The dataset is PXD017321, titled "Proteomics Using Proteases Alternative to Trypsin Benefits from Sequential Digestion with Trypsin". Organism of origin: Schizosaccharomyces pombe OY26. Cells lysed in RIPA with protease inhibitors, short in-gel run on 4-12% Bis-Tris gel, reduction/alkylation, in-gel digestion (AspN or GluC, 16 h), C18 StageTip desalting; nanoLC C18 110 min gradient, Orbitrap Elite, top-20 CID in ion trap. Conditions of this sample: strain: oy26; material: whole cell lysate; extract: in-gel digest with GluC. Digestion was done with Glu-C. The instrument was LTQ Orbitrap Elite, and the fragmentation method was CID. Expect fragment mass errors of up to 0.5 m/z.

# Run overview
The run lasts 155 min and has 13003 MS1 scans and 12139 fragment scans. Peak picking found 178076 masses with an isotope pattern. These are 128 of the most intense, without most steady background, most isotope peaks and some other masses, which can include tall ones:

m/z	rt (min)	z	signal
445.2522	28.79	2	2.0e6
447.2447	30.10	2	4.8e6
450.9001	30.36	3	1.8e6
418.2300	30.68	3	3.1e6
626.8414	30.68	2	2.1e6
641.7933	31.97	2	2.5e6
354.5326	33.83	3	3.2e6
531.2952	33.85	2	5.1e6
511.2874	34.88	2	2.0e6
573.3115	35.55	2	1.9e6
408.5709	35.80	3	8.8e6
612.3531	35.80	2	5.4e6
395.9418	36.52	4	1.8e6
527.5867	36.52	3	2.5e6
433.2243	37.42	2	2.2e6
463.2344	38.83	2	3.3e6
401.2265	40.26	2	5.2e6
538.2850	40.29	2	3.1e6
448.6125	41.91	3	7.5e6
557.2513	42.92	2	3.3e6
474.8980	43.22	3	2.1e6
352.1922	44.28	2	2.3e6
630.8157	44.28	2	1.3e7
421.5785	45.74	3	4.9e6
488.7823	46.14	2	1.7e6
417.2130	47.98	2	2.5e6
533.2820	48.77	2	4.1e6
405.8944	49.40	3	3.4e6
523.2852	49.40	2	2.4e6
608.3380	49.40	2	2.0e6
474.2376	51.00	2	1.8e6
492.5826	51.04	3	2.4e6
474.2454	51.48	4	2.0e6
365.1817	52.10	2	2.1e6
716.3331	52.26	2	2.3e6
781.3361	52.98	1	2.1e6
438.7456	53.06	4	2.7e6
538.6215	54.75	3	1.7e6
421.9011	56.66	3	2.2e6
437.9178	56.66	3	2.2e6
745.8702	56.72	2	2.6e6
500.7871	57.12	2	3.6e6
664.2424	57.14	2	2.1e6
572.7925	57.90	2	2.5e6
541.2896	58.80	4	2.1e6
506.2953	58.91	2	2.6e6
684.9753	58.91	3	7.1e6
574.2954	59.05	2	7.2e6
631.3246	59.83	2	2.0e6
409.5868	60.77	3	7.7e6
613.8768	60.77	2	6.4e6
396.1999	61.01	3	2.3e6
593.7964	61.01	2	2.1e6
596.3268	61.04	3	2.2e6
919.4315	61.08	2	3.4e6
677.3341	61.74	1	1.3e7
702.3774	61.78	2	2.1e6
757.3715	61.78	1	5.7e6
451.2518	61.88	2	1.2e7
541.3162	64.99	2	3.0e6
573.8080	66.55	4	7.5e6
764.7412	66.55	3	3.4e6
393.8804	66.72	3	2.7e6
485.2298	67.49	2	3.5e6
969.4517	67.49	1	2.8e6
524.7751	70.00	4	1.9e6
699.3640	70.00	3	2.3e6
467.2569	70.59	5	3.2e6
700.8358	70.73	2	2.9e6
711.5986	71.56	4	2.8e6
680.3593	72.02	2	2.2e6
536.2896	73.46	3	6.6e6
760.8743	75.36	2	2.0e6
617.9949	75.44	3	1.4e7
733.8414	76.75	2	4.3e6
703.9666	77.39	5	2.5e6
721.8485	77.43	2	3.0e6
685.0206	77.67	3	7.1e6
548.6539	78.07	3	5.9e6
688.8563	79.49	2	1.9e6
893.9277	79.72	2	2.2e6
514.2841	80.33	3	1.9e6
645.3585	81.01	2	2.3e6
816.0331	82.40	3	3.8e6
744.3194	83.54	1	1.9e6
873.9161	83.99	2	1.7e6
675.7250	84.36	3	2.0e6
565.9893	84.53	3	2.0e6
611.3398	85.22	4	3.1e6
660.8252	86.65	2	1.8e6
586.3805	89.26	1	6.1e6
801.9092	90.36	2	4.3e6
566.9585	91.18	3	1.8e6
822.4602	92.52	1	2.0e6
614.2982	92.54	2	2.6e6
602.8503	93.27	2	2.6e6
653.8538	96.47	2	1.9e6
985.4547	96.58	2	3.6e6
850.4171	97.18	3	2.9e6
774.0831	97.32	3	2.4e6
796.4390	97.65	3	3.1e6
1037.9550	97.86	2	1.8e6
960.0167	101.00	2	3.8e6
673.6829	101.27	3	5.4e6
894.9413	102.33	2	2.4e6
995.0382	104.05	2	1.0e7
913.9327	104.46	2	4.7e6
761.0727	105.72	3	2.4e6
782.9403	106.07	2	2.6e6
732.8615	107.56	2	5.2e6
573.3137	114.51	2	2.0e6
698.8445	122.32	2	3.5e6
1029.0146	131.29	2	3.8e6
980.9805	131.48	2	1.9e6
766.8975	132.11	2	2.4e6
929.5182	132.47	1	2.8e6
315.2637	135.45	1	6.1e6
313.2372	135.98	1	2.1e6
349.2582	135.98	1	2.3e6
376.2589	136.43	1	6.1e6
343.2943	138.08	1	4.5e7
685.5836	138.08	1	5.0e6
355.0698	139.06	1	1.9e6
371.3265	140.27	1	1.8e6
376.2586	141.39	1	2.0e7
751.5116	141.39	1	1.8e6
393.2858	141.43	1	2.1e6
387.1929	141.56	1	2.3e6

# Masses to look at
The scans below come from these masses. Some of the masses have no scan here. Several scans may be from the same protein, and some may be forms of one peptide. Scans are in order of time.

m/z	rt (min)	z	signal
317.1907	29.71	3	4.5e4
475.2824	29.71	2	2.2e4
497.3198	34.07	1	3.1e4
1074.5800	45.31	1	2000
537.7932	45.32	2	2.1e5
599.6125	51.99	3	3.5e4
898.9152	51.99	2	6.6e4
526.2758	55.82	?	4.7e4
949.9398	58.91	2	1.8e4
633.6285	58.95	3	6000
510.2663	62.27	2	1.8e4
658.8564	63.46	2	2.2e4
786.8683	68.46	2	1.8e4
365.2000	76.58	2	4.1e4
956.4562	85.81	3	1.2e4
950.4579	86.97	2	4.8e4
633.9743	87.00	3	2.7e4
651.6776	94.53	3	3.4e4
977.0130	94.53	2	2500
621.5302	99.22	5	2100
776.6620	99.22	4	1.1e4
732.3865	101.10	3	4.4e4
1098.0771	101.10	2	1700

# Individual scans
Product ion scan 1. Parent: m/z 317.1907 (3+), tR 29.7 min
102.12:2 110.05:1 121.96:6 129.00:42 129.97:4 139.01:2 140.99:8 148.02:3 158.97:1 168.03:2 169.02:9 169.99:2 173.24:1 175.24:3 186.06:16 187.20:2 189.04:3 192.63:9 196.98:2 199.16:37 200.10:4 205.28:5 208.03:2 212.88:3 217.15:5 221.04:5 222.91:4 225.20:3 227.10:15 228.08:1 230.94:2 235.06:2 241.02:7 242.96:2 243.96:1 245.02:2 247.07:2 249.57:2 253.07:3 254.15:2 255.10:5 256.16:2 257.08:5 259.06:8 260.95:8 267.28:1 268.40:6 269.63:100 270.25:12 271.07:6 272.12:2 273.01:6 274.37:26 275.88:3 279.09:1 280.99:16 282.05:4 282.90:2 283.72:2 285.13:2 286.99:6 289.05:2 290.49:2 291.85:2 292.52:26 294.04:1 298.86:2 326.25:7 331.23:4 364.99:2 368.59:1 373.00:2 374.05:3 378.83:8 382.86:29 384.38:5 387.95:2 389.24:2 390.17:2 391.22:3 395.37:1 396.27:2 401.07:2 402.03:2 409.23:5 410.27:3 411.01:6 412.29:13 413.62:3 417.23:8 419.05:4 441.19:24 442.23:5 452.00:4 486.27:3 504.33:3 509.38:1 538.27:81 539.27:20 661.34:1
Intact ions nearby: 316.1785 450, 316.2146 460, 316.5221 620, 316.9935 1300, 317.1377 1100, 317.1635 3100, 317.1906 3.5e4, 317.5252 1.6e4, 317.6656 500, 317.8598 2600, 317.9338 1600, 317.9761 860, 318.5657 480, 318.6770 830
What each peak is:
148.02 → y1
441.19 → y3
538.27 → y4
269.63 → y4++
382.86 → y6++
186.06 → b2
412.29 → b4
169.02 → b2-NH3
442.23 → y3 13C
539.27 → y4 13C
Match: GKIIPHRE
Confidence in the match: almost certain

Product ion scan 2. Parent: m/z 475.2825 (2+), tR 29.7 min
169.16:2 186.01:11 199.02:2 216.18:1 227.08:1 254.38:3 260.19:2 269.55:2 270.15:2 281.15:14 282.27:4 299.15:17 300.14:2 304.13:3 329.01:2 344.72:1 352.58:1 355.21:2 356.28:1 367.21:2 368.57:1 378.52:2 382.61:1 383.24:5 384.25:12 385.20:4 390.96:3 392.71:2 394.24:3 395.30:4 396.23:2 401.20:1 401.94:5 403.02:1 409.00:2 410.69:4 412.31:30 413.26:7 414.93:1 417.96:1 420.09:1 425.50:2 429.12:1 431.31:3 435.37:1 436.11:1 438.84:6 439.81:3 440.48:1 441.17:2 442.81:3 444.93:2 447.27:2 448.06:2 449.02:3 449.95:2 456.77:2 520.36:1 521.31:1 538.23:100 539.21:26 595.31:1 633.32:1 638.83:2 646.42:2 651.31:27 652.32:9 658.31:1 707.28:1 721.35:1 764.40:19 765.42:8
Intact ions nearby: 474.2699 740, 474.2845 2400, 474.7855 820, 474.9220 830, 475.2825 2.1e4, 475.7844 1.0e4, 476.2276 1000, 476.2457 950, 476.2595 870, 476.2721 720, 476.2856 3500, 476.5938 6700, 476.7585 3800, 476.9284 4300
The same neutral mass as scan 1, in a different charge state and at about the same time. Recurring here: scan 1's b2, b4, y3 and y4.
What each peak is:
304.13 → y2
441.17 → y3
538.23 → y4
651.31 → y5
764.40 → y6
186.01 → b2
299.15 → b3
412.31 → b4
281.15 → b3-H2O
394.24 → b4-H2O
395.30 → b4-NH3
384.25 → a4
396.23 → b4-NH3 13C
413.26 → b4 13C
539.21 → y4 13C
652.32 → y5 13C
765.42 → y6 13C
Match: GKIIPHRE
Confidence in the match: almost certain

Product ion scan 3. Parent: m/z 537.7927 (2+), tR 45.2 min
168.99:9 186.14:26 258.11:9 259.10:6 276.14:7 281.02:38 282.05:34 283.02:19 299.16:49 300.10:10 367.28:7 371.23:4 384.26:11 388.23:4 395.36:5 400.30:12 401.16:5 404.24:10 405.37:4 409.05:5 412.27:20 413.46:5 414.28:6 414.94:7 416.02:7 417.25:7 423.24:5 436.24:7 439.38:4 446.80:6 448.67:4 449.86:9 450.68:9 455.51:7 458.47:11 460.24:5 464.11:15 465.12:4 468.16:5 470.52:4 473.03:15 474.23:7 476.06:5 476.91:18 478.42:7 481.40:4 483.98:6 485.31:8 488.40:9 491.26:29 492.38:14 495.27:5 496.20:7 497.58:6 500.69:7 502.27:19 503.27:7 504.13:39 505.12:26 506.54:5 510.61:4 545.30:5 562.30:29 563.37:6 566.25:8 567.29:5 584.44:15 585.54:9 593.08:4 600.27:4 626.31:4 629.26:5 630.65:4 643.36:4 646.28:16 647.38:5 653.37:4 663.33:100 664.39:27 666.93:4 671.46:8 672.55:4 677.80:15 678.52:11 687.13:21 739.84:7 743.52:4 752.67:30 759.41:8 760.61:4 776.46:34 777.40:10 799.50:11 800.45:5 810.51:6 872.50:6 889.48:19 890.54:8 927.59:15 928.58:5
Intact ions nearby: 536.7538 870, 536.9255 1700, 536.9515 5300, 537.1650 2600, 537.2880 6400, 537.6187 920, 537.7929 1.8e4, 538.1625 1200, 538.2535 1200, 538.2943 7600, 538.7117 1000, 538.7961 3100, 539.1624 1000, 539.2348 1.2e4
What each peak is:
276.14 → y2
404.24 → y3
491.26 → y4
562.30 → y5
663.33 → y6
776.46 → y7
889.48 → y8
186.14 → b2
299.16 → b3
412.27 → b4
584.44 → b6
671.46 → b7
799.50 → b8
927.59 → b9
258.11 → y2-H2O
545.30 → y5-NH3
646.28 → y6-NH3
759.41 → y7-NH3
872.50 → y8-NH3
168.99 → b2-NH3
495.27 → b5-H2O
566.25 → b6-H2O
653.37 → b7-H2O
384.26 → a4
413.46 → b4 13C
563.37 → y5 13C
647.38 → y6-NH3 13C
664.39 → y6 13C
672.55 → b7 13C
760.61 → y7-NH3 13C
777.40 → y7 13C
800.45 → b8 13C
890.54 → y8 13C
928.58 → b9 13C
Match: GQLITASKQE
Confidence in the match: almost certain

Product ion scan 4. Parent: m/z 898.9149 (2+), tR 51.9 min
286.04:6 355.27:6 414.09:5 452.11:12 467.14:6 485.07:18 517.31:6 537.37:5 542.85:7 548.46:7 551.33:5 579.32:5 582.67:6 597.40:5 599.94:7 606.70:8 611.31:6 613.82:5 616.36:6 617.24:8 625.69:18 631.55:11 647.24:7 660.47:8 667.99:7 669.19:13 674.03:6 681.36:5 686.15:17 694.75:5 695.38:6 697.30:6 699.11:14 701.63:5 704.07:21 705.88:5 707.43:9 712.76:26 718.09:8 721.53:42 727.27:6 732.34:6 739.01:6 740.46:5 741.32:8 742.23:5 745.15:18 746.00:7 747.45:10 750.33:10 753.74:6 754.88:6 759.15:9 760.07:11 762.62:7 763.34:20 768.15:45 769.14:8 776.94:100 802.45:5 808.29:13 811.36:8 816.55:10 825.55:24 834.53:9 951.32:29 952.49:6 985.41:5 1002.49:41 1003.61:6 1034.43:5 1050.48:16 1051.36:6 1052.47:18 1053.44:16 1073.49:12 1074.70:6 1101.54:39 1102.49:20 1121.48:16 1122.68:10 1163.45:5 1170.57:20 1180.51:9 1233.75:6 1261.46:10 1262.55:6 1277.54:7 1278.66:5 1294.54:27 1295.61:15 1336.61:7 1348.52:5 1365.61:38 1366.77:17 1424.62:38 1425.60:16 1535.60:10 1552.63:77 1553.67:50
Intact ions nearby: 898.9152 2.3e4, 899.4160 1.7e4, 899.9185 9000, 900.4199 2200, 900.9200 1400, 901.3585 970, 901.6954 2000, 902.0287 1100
What each peak is:
951.32 → y7
1052.47 → y8
1180.51 → y9
1294.54 → y10
1365.61 → y11
747.45 → y12++
834.53 → y14++
617.24 → b6
1002.49 → b9
1101.54 → b10
1261.46 → b11
1424.62 → b12
712.76 → b12++
1552.63 → b13
776.94 → b13++
1034.43 → y8-H2O
1163.45 → y9-NH3
1277.54 → y10-NH3
1348.52 → y11-NH3
286.04 → b3-H2O
414.09 → b4-H2O
485.07 → b5-H2O
727.27 → b7-H2O
985.41 → b9-NH3
1535.60 → b13-NH3
1073.49 → a10
825.55 → b14++ or y14-H2O++
952.49 → y7 13C
1003.61 → b9 13C
1102.49 → b10 13C
1262.55 → b11 13C
1278.66 → y10-NH3 13C
1295.61 → y10 13C
1366.77 → y11 13C
1425.60 → b12 13C
1553.67 → b13 13C
Match: (ac)-SSSKANQTRVC(cam)YQPE
Confidence in the match: almost certain

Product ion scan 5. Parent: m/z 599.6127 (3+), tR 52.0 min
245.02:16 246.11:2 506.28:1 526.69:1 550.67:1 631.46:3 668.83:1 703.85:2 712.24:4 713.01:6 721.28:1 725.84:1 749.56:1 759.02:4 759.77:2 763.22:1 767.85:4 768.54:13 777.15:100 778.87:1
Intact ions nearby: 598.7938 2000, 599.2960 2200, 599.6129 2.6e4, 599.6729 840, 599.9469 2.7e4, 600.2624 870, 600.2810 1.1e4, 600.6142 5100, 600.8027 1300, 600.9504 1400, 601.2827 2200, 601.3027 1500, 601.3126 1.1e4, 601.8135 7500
What each peak is:
245.02 → y2
631.46 → b11++
713.01 → b12++
777.15 → b13++
767.85 → b13-H2O++
Match: (ac)-SSSKANQTRVC(cam)YQPE
Confidence in the match: highly likely

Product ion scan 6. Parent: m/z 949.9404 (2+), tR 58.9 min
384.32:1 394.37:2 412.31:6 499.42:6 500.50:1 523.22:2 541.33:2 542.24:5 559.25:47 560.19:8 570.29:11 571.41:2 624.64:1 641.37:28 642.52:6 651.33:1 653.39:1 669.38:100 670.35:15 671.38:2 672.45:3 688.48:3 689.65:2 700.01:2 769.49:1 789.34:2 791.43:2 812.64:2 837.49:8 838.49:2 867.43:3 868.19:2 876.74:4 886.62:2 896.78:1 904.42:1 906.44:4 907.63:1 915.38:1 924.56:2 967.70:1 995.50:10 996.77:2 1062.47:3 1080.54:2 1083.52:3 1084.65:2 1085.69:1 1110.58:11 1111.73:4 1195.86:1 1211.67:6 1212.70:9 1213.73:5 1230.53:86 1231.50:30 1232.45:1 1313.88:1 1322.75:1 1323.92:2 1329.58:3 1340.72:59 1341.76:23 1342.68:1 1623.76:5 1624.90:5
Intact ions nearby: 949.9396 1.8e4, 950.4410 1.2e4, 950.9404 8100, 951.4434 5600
What each peak is:
559.25 → y5
688.48 → y6
789.34 → y7
1062.47 → y10
1230.53 → y12
1329.58 → y13
499.42 → b4
570.29 → b5
669.38 → b6
837.49 → b8
924.56 → b9
995.50 → b10
1110.58 → b11
1211.67 → b12
1340.72 → b13
1623.76 → b16
906.44 → b9-H2O
641.37 → a6
500.50 → b4 13C
560.19 → y5 13C
571.41 → b5 13C
670.35 → b6 13C
689.65 → y6 13C
838.49 → b8 13C
907.63 → b9-H2O 13C
1111.73 → b11 13C
1231.50 → y12 13C
1341.76 → b13 13C
1624.90 → b16 13C
Match: LNRDAVPASADTEPGEQE
Confidence in the match: almost certain

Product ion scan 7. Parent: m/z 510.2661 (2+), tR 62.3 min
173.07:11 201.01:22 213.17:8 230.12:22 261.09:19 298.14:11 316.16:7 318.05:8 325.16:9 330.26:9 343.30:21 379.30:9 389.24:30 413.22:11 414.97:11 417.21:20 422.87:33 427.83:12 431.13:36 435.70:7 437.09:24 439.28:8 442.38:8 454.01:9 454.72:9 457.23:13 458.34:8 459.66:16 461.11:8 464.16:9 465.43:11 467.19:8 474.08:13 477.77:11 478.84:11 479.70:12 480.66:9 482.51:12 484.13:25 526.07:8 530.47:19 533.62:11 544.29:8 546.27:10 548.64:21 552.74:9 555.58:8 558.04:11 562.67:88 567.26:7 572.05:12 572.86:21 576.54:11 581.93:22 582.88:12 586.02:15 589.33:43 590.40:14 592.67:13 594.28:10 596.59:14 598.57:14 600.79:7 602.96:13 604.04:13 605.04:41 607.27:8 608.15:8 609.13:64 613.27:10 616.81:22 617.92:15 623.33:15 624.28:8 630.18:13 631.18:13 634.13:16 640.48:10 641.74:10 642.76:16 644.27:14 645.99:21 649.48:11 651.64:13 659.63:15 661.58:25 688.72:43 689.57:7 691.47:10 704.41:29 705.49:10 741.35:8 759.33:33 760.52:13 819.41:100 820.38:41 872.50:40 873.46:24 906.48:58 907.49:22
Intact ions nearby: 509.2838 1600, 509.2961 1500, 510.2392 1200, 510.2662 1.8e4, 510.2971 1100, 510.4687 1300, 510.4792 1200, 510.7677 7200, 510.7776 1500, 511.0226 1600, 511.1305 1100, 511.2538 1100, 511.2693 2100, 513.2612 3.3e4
What each peak is:
261.09 → y2
389.24 → y3
589.33 → y5
704.41 → y6
819.41 → y7
906.48 → y8
316.16 → b3
431.13 → b4
759.33 → b7
872.50 → b8
298.14 → b3-H2O
613.27 → b6-H2O
741.35 → b7-H2O
173.07 → a2
590.40 → y5 13C
705.49 → y6 13C
760.52 → b7 13C
820.38 → y7 13C
873.46 → b8 13C
907.49 → y8 13C
Match: ISDDVTKIE
Confidence in the match: almost certain

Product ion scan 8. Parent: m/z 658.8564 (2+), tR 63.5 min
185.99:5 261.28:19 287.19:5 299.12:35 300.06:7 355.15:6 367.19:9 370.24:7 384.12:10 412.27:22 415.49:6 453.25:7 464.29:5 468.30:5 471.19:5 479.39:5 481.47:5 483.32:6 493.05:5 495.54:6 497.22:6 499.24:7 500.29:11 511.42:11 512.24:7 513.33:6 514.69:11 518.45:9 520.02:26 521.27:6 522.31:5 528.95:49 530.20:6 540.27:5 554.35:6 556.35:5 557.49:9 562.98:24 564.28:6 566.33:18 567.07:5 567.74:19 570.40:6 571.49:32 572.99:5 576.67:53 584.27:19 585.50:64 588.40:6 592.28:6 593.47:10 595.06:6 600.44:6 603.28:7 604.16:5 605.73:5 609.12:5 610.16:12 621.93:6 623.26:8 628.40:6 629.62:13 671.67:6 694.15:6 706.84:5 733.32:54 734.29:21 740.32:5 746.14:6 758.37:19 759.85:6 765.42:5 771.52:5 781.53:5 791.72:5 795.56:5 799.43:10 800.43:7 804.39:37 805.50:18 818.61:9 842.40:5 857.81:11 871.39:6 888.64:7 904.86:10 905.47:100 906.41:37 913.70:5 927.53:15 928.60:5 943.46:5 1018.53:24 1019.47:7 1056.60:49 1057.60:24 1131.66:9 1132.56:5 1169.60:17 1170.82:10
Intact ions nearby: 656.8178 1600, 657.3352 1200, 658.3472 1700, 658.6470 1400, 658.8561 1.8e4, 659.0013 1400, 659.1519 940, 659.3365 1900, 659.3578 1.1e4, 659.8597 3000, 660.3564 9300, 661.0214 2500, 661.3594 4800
Compared with scan 3, this peptide measures about 242.13 Da heavier. The peaks in common include that scan's b2, b3, b4, b6, b8 and b9. Moved by the same mass: that scan's y4 to 733.32 (y6 here), y5 to 804.39 (y7 here), y6 to 905.47 (y8 here), y7 to 1018.53 (y9 here), y8 to 1131.66 (y10 here).
What each peak is:
261.28 → y2
733.32 → y6
367.19 → y6++
804.39 → y7
905.47 → y8
453.25 → y8++
1018.53 → y9
1131.66 → y10
185.99 → b2
299.12 → b3
412.27 → b4
513.33 → b5
584.27 → b6
799.43 → b8
927.53 → b9
1056.60 → b10
528.95 → b10++
1169.60 → b11
585.50 → b11++
500.29 → y4-H2O
628.40 → y5-H2O
557.49 → y10-H2O++
781.53 → b8-H2O
556.35 → a6
566.33 → b6-H2O or y10++
734.29 → y6 13C
805.50 → y7 13C
906.41 → y8 13C
928.60 → b9 13C
1019.47 → y9 13C
1057.60 → b10 13C
1132.56 → y10 13C
Match: GQLITASKQELE
Confidence in the match: almost certain

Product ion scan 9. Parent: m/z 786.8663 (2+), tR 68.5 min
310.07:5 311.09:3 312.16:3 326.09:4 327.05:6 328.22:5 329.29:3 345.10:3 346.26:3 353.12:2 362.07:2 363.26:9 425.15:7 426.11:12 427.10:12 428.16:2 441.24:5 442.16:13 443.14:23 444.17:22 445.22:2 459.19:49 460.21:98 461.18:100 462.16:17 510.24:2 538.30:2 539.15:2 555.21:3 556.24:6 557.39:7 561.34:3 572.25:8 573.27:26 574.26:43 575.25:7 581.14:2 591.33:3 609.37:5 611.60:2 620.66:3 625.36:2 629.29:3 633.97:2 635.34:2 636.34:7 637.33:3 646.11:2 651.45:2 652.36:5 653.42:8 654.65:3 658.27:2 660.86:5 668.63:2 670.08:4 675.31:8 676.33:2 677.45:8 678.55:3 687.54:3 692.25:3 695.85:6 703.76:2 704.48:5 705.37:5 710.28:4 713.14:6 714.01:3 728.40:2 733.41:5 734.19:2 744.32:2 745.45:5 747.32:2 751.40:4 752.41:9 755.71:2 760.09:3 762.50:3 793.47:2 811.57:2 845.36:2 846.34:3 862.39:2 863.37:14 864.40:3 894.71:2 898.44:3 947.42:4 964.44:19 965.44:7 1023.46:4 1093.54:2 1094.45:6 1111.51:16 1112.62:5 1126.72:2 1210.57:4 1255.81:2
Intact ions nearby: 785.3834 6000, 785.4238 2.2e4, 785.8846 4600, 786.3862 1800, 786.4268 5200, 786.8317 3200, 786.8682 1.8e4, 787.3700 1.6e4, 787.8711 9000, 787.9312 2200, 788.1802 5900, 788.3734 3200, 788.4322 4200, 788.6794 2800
What each peak is:
561.34 → y5
675.31 → y6
863.37 → y8
964.44 → y9
1111.51 → y10
1210.57 → y11
363.26 → b3
609.37 → b5
710.28 → b6
898.44 → b8
658.27 → y6-NH3
744.32 → y7-H2O
845.36 → y8-H2O
846.34 → y8-NH3
947.42 → y9-NH3
1093.54 → y10-H2O
1094.45 → y10-NH3
345.10 → b3-H2O
591.33 → b5-H2O
692.25 → b6-H2O
793.47 → b7-H2O
676.33 → y6 13C
864.40 → y8 13C
965.44 → y9 13C
1112.62 → y10 13C
Match: SFQVFTTSNNKGNE
Confidence in the match: almost certain

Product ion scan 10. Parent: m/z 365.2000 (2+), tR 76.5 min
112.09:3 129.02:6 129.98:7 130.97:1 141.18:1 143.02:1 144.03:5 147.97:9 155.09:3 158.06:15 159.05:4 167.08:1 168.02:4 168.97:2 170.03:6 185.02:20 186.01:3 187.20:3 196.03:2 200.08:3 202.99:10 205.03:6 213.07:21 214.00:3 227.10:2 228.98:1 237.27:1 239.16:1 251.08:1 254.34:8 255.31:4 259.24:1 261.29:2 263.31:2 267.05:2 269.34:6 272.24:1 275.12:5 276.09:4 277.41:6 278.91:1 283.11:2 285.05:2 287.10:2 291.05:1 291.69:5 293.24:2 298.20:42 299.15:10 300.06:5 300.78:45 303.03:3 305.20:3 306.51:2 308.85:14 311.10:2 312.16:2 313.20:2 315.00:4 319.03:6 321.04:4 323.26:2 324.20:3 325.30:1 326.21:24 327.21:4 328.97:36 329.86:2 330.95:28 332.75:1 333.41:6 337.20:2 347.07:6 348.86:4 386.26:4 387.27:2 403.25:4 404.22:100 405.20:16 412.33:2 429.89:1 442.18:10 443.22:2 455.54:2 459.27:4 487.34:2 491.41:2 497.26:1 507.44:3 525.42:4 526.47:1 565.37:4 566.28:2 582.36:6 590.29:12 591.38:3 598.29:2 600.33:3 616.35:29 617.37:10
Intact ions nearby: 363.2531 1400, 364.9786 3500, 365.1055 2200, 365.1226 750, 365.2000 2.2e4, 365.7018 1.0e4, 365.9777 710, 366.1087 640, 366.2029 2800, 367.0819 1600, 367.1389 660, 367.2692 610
What each peak is: none
Match: unknown

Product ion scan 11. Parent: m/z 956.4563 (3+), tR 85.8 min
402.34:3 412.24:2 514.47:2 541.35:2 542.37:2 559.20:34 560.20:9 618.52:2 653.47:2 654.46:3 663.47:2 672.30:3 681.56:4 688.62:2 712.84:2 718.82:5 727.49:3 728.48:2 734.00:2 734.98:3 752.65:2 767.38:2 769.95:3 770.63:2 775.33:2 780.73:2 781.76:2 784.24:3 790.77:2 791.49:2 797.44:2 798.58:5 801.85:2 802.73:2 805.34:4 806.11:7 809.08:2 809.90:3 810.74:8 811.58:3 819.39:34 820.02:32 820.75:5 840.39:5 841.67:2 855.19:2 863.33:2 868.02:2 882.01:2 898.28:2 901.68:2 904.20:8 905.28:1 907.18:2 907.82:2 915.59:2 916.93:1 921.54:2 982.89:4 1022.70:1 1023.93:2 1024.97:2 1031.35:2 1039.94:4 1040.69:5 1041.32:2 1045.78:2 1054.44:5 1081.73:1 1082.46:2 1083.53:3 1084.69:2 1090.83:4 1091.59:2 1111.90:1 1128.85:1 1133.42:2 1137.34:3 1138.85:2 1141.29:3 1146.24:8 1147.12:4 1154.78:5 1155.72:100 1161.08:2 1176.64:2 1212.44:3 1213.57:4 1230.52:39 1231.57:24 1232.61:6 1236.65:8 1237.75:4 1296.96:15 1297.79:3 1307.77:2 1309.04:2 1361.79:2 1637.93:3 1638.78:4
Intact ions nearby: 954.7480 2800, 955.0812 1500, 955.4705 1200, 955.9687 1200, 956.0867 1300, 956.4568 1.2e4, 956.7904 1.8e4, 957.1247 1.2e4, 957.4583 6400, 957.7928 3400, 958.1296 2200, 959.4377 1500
Compared with scan 6, the neutral mass is about 968.48 Da heavier. Recurring here: that scan's y5 and y12. Moved by the same mass: scan 6's b6 to 1637.93 (b15 here).
What each peak is:
559.20 → y5
904.20 → y8
1230.52 → y12
402.34 → b4
840.39 → b8
769.95 → b14++
1637.93 → b15
819.39 → b15++
1039.94 → b20++
1296.96 → b25++
1212.44 → y12-H2O
560.20 → y5 13C
905.28 → y8 13C
1231.57 → y12 13C
Match: SDKAPDLIELNRDAVPASADTEPGEQE
Confidence in the match: almost certain

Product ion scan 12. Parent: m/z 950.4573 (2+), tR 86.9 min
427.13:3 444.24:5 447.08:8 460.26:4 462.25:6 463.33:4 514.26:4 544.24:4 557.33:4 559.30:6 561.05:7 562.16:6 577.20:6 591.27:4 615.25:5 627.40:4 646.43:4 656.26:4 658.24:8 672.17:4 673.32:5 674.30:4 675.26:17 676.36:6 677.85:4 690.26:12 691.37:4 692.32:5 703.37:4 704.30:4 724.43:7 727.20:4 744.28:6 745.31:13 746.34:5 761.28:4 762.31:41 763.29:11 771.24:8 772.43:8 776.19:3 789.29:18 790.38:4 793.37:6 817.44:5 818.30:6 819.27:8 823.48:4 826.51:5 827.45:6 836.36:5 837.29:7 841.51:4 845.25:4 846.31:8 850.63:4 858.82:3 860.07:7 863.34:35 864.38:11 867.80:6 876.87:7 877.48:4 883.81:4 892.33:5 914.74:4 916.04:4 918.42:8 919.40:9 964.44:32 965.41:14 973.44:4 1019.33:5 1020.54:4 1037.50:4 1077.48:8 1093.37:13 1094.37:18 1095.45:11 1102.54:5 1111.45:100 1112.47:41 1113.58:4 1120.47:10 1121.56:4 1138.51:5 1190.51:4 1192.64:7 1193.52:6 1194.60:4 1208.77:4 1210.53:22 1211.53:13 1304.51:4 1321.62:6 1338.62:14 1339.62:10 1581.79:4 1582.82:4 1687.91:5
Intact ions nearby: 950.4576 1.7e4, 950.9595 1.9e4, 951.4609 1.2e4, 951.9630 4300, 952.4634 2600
Against scan 9, this peptide measures about 327.18 Da heavier. Recurring here: that scan's y6, y8, y9, y10 and y11. Moved by the same mass: that scan's b3 to 690.26 (b6 here), b6 to 1037.50 (b9 here).
What each peak is:
447.08 → y4
675.26 → y6
762.31 → y7
863.34 → y8
964.44 → y9
1111.45 → y10
1210.53 → y11
1338.62 → y12
690.26 → b6
789.29 → b7
1037.50 → b9
1138.51 → b10
1339.62 → b12
1581.79 → b14
658.24 → y6-NH3
744.28 → y7-H2O
745.31 → y7-NH3
845.25 → y8-H2O
846.31 → y8-NH3
1093.37 → y10-H2O
1094.37 → y10-NH3
673.32 → b6-NH3
771.24 → b7-H2O
918.42 → b8-H2O
919.40 → b8-NH3
1120.47 → b10-H2O
761.28 → a7
676.36 → y6 13C
691.37 → b6 13C
746.34 → y7-NH3 13C
763.29 → y7 13C
790.38 → b7 13C
864.38 → y8 13C
965.41 → y9 13C
1095.45 → y10-NH3 13C
1112.47 → y10 13C
1211.53 → y11 13C
1582.82 → b14 13C
Match: IVDSFQVFTTSNNKGNE
Confidence in the match: almost certain

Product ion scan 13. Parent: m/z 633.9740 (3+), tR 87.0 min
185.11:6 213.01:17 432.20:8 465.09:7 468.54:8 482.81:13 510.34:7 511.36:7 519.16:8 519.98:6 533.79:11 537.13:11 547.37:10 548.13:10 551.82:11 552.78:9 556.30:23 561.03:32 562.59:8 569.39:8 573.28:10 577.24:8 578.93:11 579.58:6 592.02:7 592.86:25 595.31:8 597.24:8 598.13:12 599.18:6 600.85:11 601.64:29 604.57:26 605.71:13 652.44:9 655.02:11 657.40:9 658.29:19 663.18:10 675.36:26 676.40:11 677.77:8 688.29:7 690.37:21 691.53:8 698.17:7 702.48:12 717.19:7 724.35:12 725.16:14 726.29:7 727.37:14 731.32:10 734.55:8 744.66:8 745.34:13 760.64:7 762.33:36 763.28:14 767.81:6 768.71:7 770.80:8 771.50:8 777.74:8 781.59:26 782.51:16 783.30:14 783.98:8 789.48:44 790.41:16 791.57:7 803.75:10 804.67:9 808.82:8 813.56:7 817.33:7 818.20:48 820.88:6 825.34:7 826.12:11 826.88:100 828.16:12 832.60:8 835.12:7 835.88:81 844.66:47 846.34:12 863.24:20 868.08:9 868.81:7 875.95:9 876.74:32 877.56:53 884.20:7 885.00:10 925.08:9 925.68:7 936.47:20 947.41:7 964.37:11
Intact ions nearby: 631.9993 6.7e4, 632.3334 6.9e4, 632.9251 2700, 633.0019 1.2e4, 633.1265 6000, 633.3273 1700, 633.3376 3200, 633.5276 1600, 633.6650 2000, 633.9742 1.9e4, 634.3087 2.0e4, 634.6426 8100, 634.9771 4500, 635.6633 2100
Same neutral mass as scan 12, at another charge and at about the same time. Shared peaks include scan 12's b6, b7, y6, y7, y8 and y9.
What each peak is:
675.36 → y6
762.33 → y7
863.24 → y8
432.20 → y8++
964.37 → y9
482.81 → y9++
556.30 → y10++
844.66 → y15++
213.01 → b2
690.37 → b6
789.48 → b7
936.47 → b8
727.37 → b13++
876.74 → b16++
658.29 → y6-NH3
745.34 → y7-NH3
185.11 → a2
561.03 → y5 or b10-H2O++
676.40 → y6 13C
691.53 → b6 13C
763.28 → y7 13C
790.41 → b7 13C
Match: IVDSFQVFTTSNNKGNE
Confidence in the match: almost certain

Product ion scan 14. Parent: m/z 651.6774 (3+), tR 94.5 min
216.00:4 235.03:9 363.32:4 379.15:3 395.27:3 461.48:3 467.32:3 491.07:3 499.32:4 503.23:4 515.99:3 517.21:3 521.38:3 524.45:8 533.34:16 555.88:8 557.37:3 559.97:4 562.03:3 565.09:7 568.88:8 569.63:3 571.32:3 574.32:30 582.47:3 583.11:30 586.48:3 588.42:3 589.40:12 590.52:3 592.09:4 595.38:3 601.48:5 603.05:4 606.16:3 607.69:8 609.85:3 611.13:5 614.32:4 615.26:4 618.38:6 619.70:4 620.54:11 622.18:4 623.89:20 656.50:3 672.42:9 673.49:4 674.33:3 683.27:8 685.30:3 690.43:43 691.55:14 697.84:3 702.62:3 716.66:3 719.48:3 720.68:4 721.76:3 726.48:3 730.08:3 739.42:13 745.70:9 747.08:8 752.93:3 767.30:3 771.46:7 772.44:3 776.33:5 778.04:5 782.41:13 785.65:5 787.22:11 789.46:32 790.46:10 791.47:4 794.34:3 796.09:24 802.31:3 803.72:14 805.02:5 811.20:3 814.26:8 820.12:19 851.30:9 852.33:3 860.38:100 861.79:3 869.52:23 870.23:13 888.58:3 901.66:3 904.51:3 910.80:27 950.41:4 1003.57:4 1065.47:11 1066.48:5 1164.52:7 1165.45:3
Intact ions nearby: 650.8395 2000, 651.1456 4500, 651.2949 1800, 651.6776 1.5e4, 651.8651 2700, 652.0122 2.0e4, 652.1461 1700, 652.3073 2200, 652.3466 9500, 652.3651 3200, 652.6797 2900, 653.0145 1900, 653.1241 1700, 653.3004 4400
What each peak is:
235.03 → y2
589.40 → y5
690.43 → y6
789.46 → y7
888.58 → y8
1003.57 → y9
796.09 → y15++
869.52 → y16++
216.00 → b2
851.30 → b8
950.41 → b9
1065.47 → b10
533.34 → b10++
1164.52 → b11
583.11 → b11++
803.72 → b15++
860.38 → b16++
571.32 → y5-H2O
672.42 → y6-H2O
771.46 → y7-H2O
503.23 → b5-H2O
524.45 → b10-H2O++
607.69 → b17+++ or y17-H2O+++
590.52 → y5 13C
691.55 → y6 13C
790.46 → y7 13C
852.33 → b8 13C
1066.48 → b10 13C
1165.45 → b11 13C
Match: NTFGTSKDVDVVTKILTD
Confidence in the match: almost certain

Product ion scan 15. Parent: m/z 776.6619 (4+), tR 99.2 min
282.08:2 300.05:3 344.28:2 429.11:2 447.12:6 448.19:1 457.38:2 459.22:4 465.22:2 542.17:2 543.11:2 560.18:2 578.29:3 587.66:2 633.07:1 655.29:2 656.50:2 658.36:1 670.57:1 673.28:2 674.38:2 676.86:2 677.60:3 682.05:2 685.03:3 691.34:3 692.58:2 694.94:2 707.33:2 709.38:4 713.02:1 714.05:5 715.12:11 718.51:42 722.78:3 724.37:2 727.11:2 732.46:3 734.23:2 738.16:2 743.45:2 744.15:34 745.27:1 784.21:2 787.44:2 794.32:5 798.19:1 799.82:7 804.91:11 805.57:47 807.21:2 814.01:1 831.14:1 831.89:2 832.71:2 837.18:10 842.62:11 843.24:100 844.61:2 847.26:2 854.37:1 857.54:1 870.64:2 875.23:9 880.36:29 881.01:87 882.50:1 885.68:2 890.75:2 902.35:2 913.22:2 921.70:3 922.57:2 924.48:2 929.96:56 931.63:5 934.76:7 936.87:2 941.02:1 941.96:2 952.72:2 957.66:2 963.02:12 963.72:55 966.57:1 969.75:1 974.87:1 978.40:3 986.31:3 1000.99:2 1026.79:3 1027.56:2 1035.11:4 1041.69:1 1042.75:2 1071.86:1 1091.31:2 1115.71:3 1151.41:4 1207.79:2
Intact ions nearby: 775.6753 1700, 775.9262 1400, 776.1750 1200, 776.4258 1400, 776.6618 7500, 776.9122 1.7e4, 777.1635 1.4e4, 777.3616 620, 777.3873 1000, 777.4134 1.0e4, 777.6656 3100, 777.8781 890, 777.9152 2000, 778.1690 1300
What each peak is:
459.22 → y4
880.36 → y14++
715.12 → y18+++
744.15 → y19+++
805.57 → y21+++
843.24 → y22+++
929.96 → y24+++
578.29 → b5
691.34 → b6
300.05 → b3-H2O
447.12 → b4-H2O
837.18 → y22-H2O+++ or y22-NH3+++
448.19 → b4-H2O 13C
Match: DTTFIIIASNGPDVMRWRKDKTVPLTE
Confidence in the match: almost certain

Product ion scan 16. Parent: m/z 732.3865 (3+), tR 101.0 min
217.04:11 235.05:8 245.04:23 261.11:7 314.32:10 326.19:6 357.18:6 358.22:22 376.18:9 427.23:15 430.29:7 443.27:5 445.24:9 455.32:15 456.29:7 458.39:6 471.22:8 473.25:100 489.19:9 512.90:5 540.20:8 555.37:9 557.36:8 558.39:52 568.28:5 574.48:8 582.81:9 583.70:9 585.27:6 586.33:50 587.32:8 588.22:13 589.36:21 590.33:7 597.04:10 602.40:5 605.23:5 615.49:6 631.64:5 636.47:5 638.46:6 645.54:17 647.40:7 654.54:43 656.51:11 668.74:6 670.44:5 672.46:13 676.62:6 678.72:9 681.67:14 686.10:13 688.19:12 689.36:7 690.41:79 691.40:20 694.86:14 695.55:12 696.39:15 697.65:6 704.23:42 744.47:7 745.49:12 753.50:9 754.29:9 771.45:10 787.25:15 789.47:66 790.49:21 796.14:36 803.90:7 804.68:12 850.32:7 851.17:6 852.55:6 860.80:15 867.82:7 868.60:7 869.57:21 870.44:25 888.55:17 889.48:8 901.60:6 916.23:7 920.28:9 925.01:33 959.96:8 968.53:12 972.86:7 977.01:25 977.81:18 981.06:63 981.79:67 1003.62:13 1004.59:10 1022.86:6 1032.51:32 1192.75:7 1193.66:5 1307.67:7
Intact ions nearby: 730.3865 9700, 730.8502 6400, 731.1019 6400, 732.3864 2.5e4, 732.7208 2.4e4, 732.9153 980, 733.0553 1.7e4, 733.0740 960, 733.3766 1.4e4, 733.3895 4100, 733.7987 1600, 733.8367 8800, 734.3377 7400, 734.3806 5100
Against scan 14, this peptide measures about 242.13 Da heavier. The peaks in common include that scan's y2, y5, y6, y7, y8, y9, y15++ and y16++. Shifted by that mass, divided by the ion's charge: that scan's b2 to 458.39 (b4 here), b9 to 1192.75 (b11 here), b10 to 1307.67 (b12 here), b10++ to 654.54 (b12++ here), b11++ to 704.23 (b13++ here).
What each peak is:
235.05 → y2
589.36 → y5
690.41 → y6
789.47 → y7
888.55 → y8
1003.62 → y9
796.14 → y15++
869.57 → y16++
920.28 → y17++
977.01 → y18++
357.18 → b3
458.39 → b4
605.23 → b5
850.32 → b8
1192.75 → b11
597.04 → b11++
1307.67 → b12
654.54 → b12++
704.23 → b13++
753.50 → b14++
803.90 → b15++
981.06 → b18++
688.19 → b19+++
217.04 → y2-H2O
672.46 → y6-H2O
771.45 → y7-H2O
870.44 → y8-H2O
694.86 → y19+++ or b13-H2O++
590.33 → y5 13C
691.40 → y6 13C
790.49 → y7 13C
889.48 → y8 13C
1004.59 → y9 13C
1193.66 → b11 13C
Match: LENTFGTSKDVDVVTKILTD
Confidence in the match: almost certain

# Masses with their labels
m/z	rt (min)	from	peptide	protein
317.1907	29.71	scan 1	GKIIPHRE	SPBC21C3.19
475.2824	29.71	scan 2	GKIIPHRE	SPBC21C3.19
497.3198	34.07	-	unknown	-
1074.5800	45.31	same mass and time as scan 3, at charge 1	GQLITASKQE	SPBC21C3.19
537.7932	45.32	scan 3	GQLITASKQE	SPBC21C3.19
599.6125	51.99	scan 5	(ac)-SSSKANQTRVC(cam)YQPE	SPBC21C3.19
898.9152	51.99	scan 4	(ac)-SSSKANQTRVC(cam)YQPE	SPBC21C3.19
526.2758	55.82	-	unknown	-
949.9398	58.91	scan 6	LNRDAVPASADTEPGEQE	rpn2
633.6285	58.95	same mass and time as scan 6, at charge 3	LNRDAVPASADTEPGEQE	rpn2
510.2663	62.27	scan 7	ISDDVTKIE	rpn2
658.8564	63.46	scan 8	GQLITASKQELE	SPBC21C3.19
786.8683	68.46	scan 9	SFQVFTTSNNKGNE	SPBC21C3.19
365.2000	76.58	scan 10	unknown	-
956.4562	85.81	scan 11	SDKAPDLIELNRDAVPASADTEPGEQE	rpn2
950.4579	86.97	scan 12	IVDSFQVFTTSNNKGNE	SPBC21C3.19
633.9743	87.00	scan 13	IVDSFQVFTTSNNKGNE	SPBC21C3.19
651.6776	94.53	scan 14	NTFGTSKDVDVVTKILTD	SPBC21C3.19
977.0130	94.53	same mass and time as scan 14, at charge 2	NTFGTSKDVDVVTKILTD	SPBC21C3.19
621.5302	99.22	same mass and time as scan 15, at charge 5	DTTFIIIASNGPDVMRWRKDKTVPLTE	SPBC21C3.19
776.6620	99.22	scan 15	DTTFIIIASNGPDVMRWRKDKTVPLTE	SPBC21C3.19
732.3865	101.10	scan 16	LENTFGTSKDVDVVTKILTD	SPBC21C3.19
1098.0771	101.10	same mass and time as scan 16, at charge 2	LENTFGTSKDVDVVTKILTD	SPBC21C3.19

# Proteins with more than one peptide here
- Scans 1, 2, 3, 4, 5, 8, 9, 12, 13, 14, 15 and 16: 9 peptides of SDO1-like protein C21C3.19 (SPBC21C3.19, Q9P7K6). These scans cover residues 2-98 of its 106 residues.
- Scans 6, 7 and 11: 3 peptides of 26S proteasome regulatory subunit rpn2 (rpn2, O74762). These scans cover residues 48-56 and 924-950 of its 965 residues.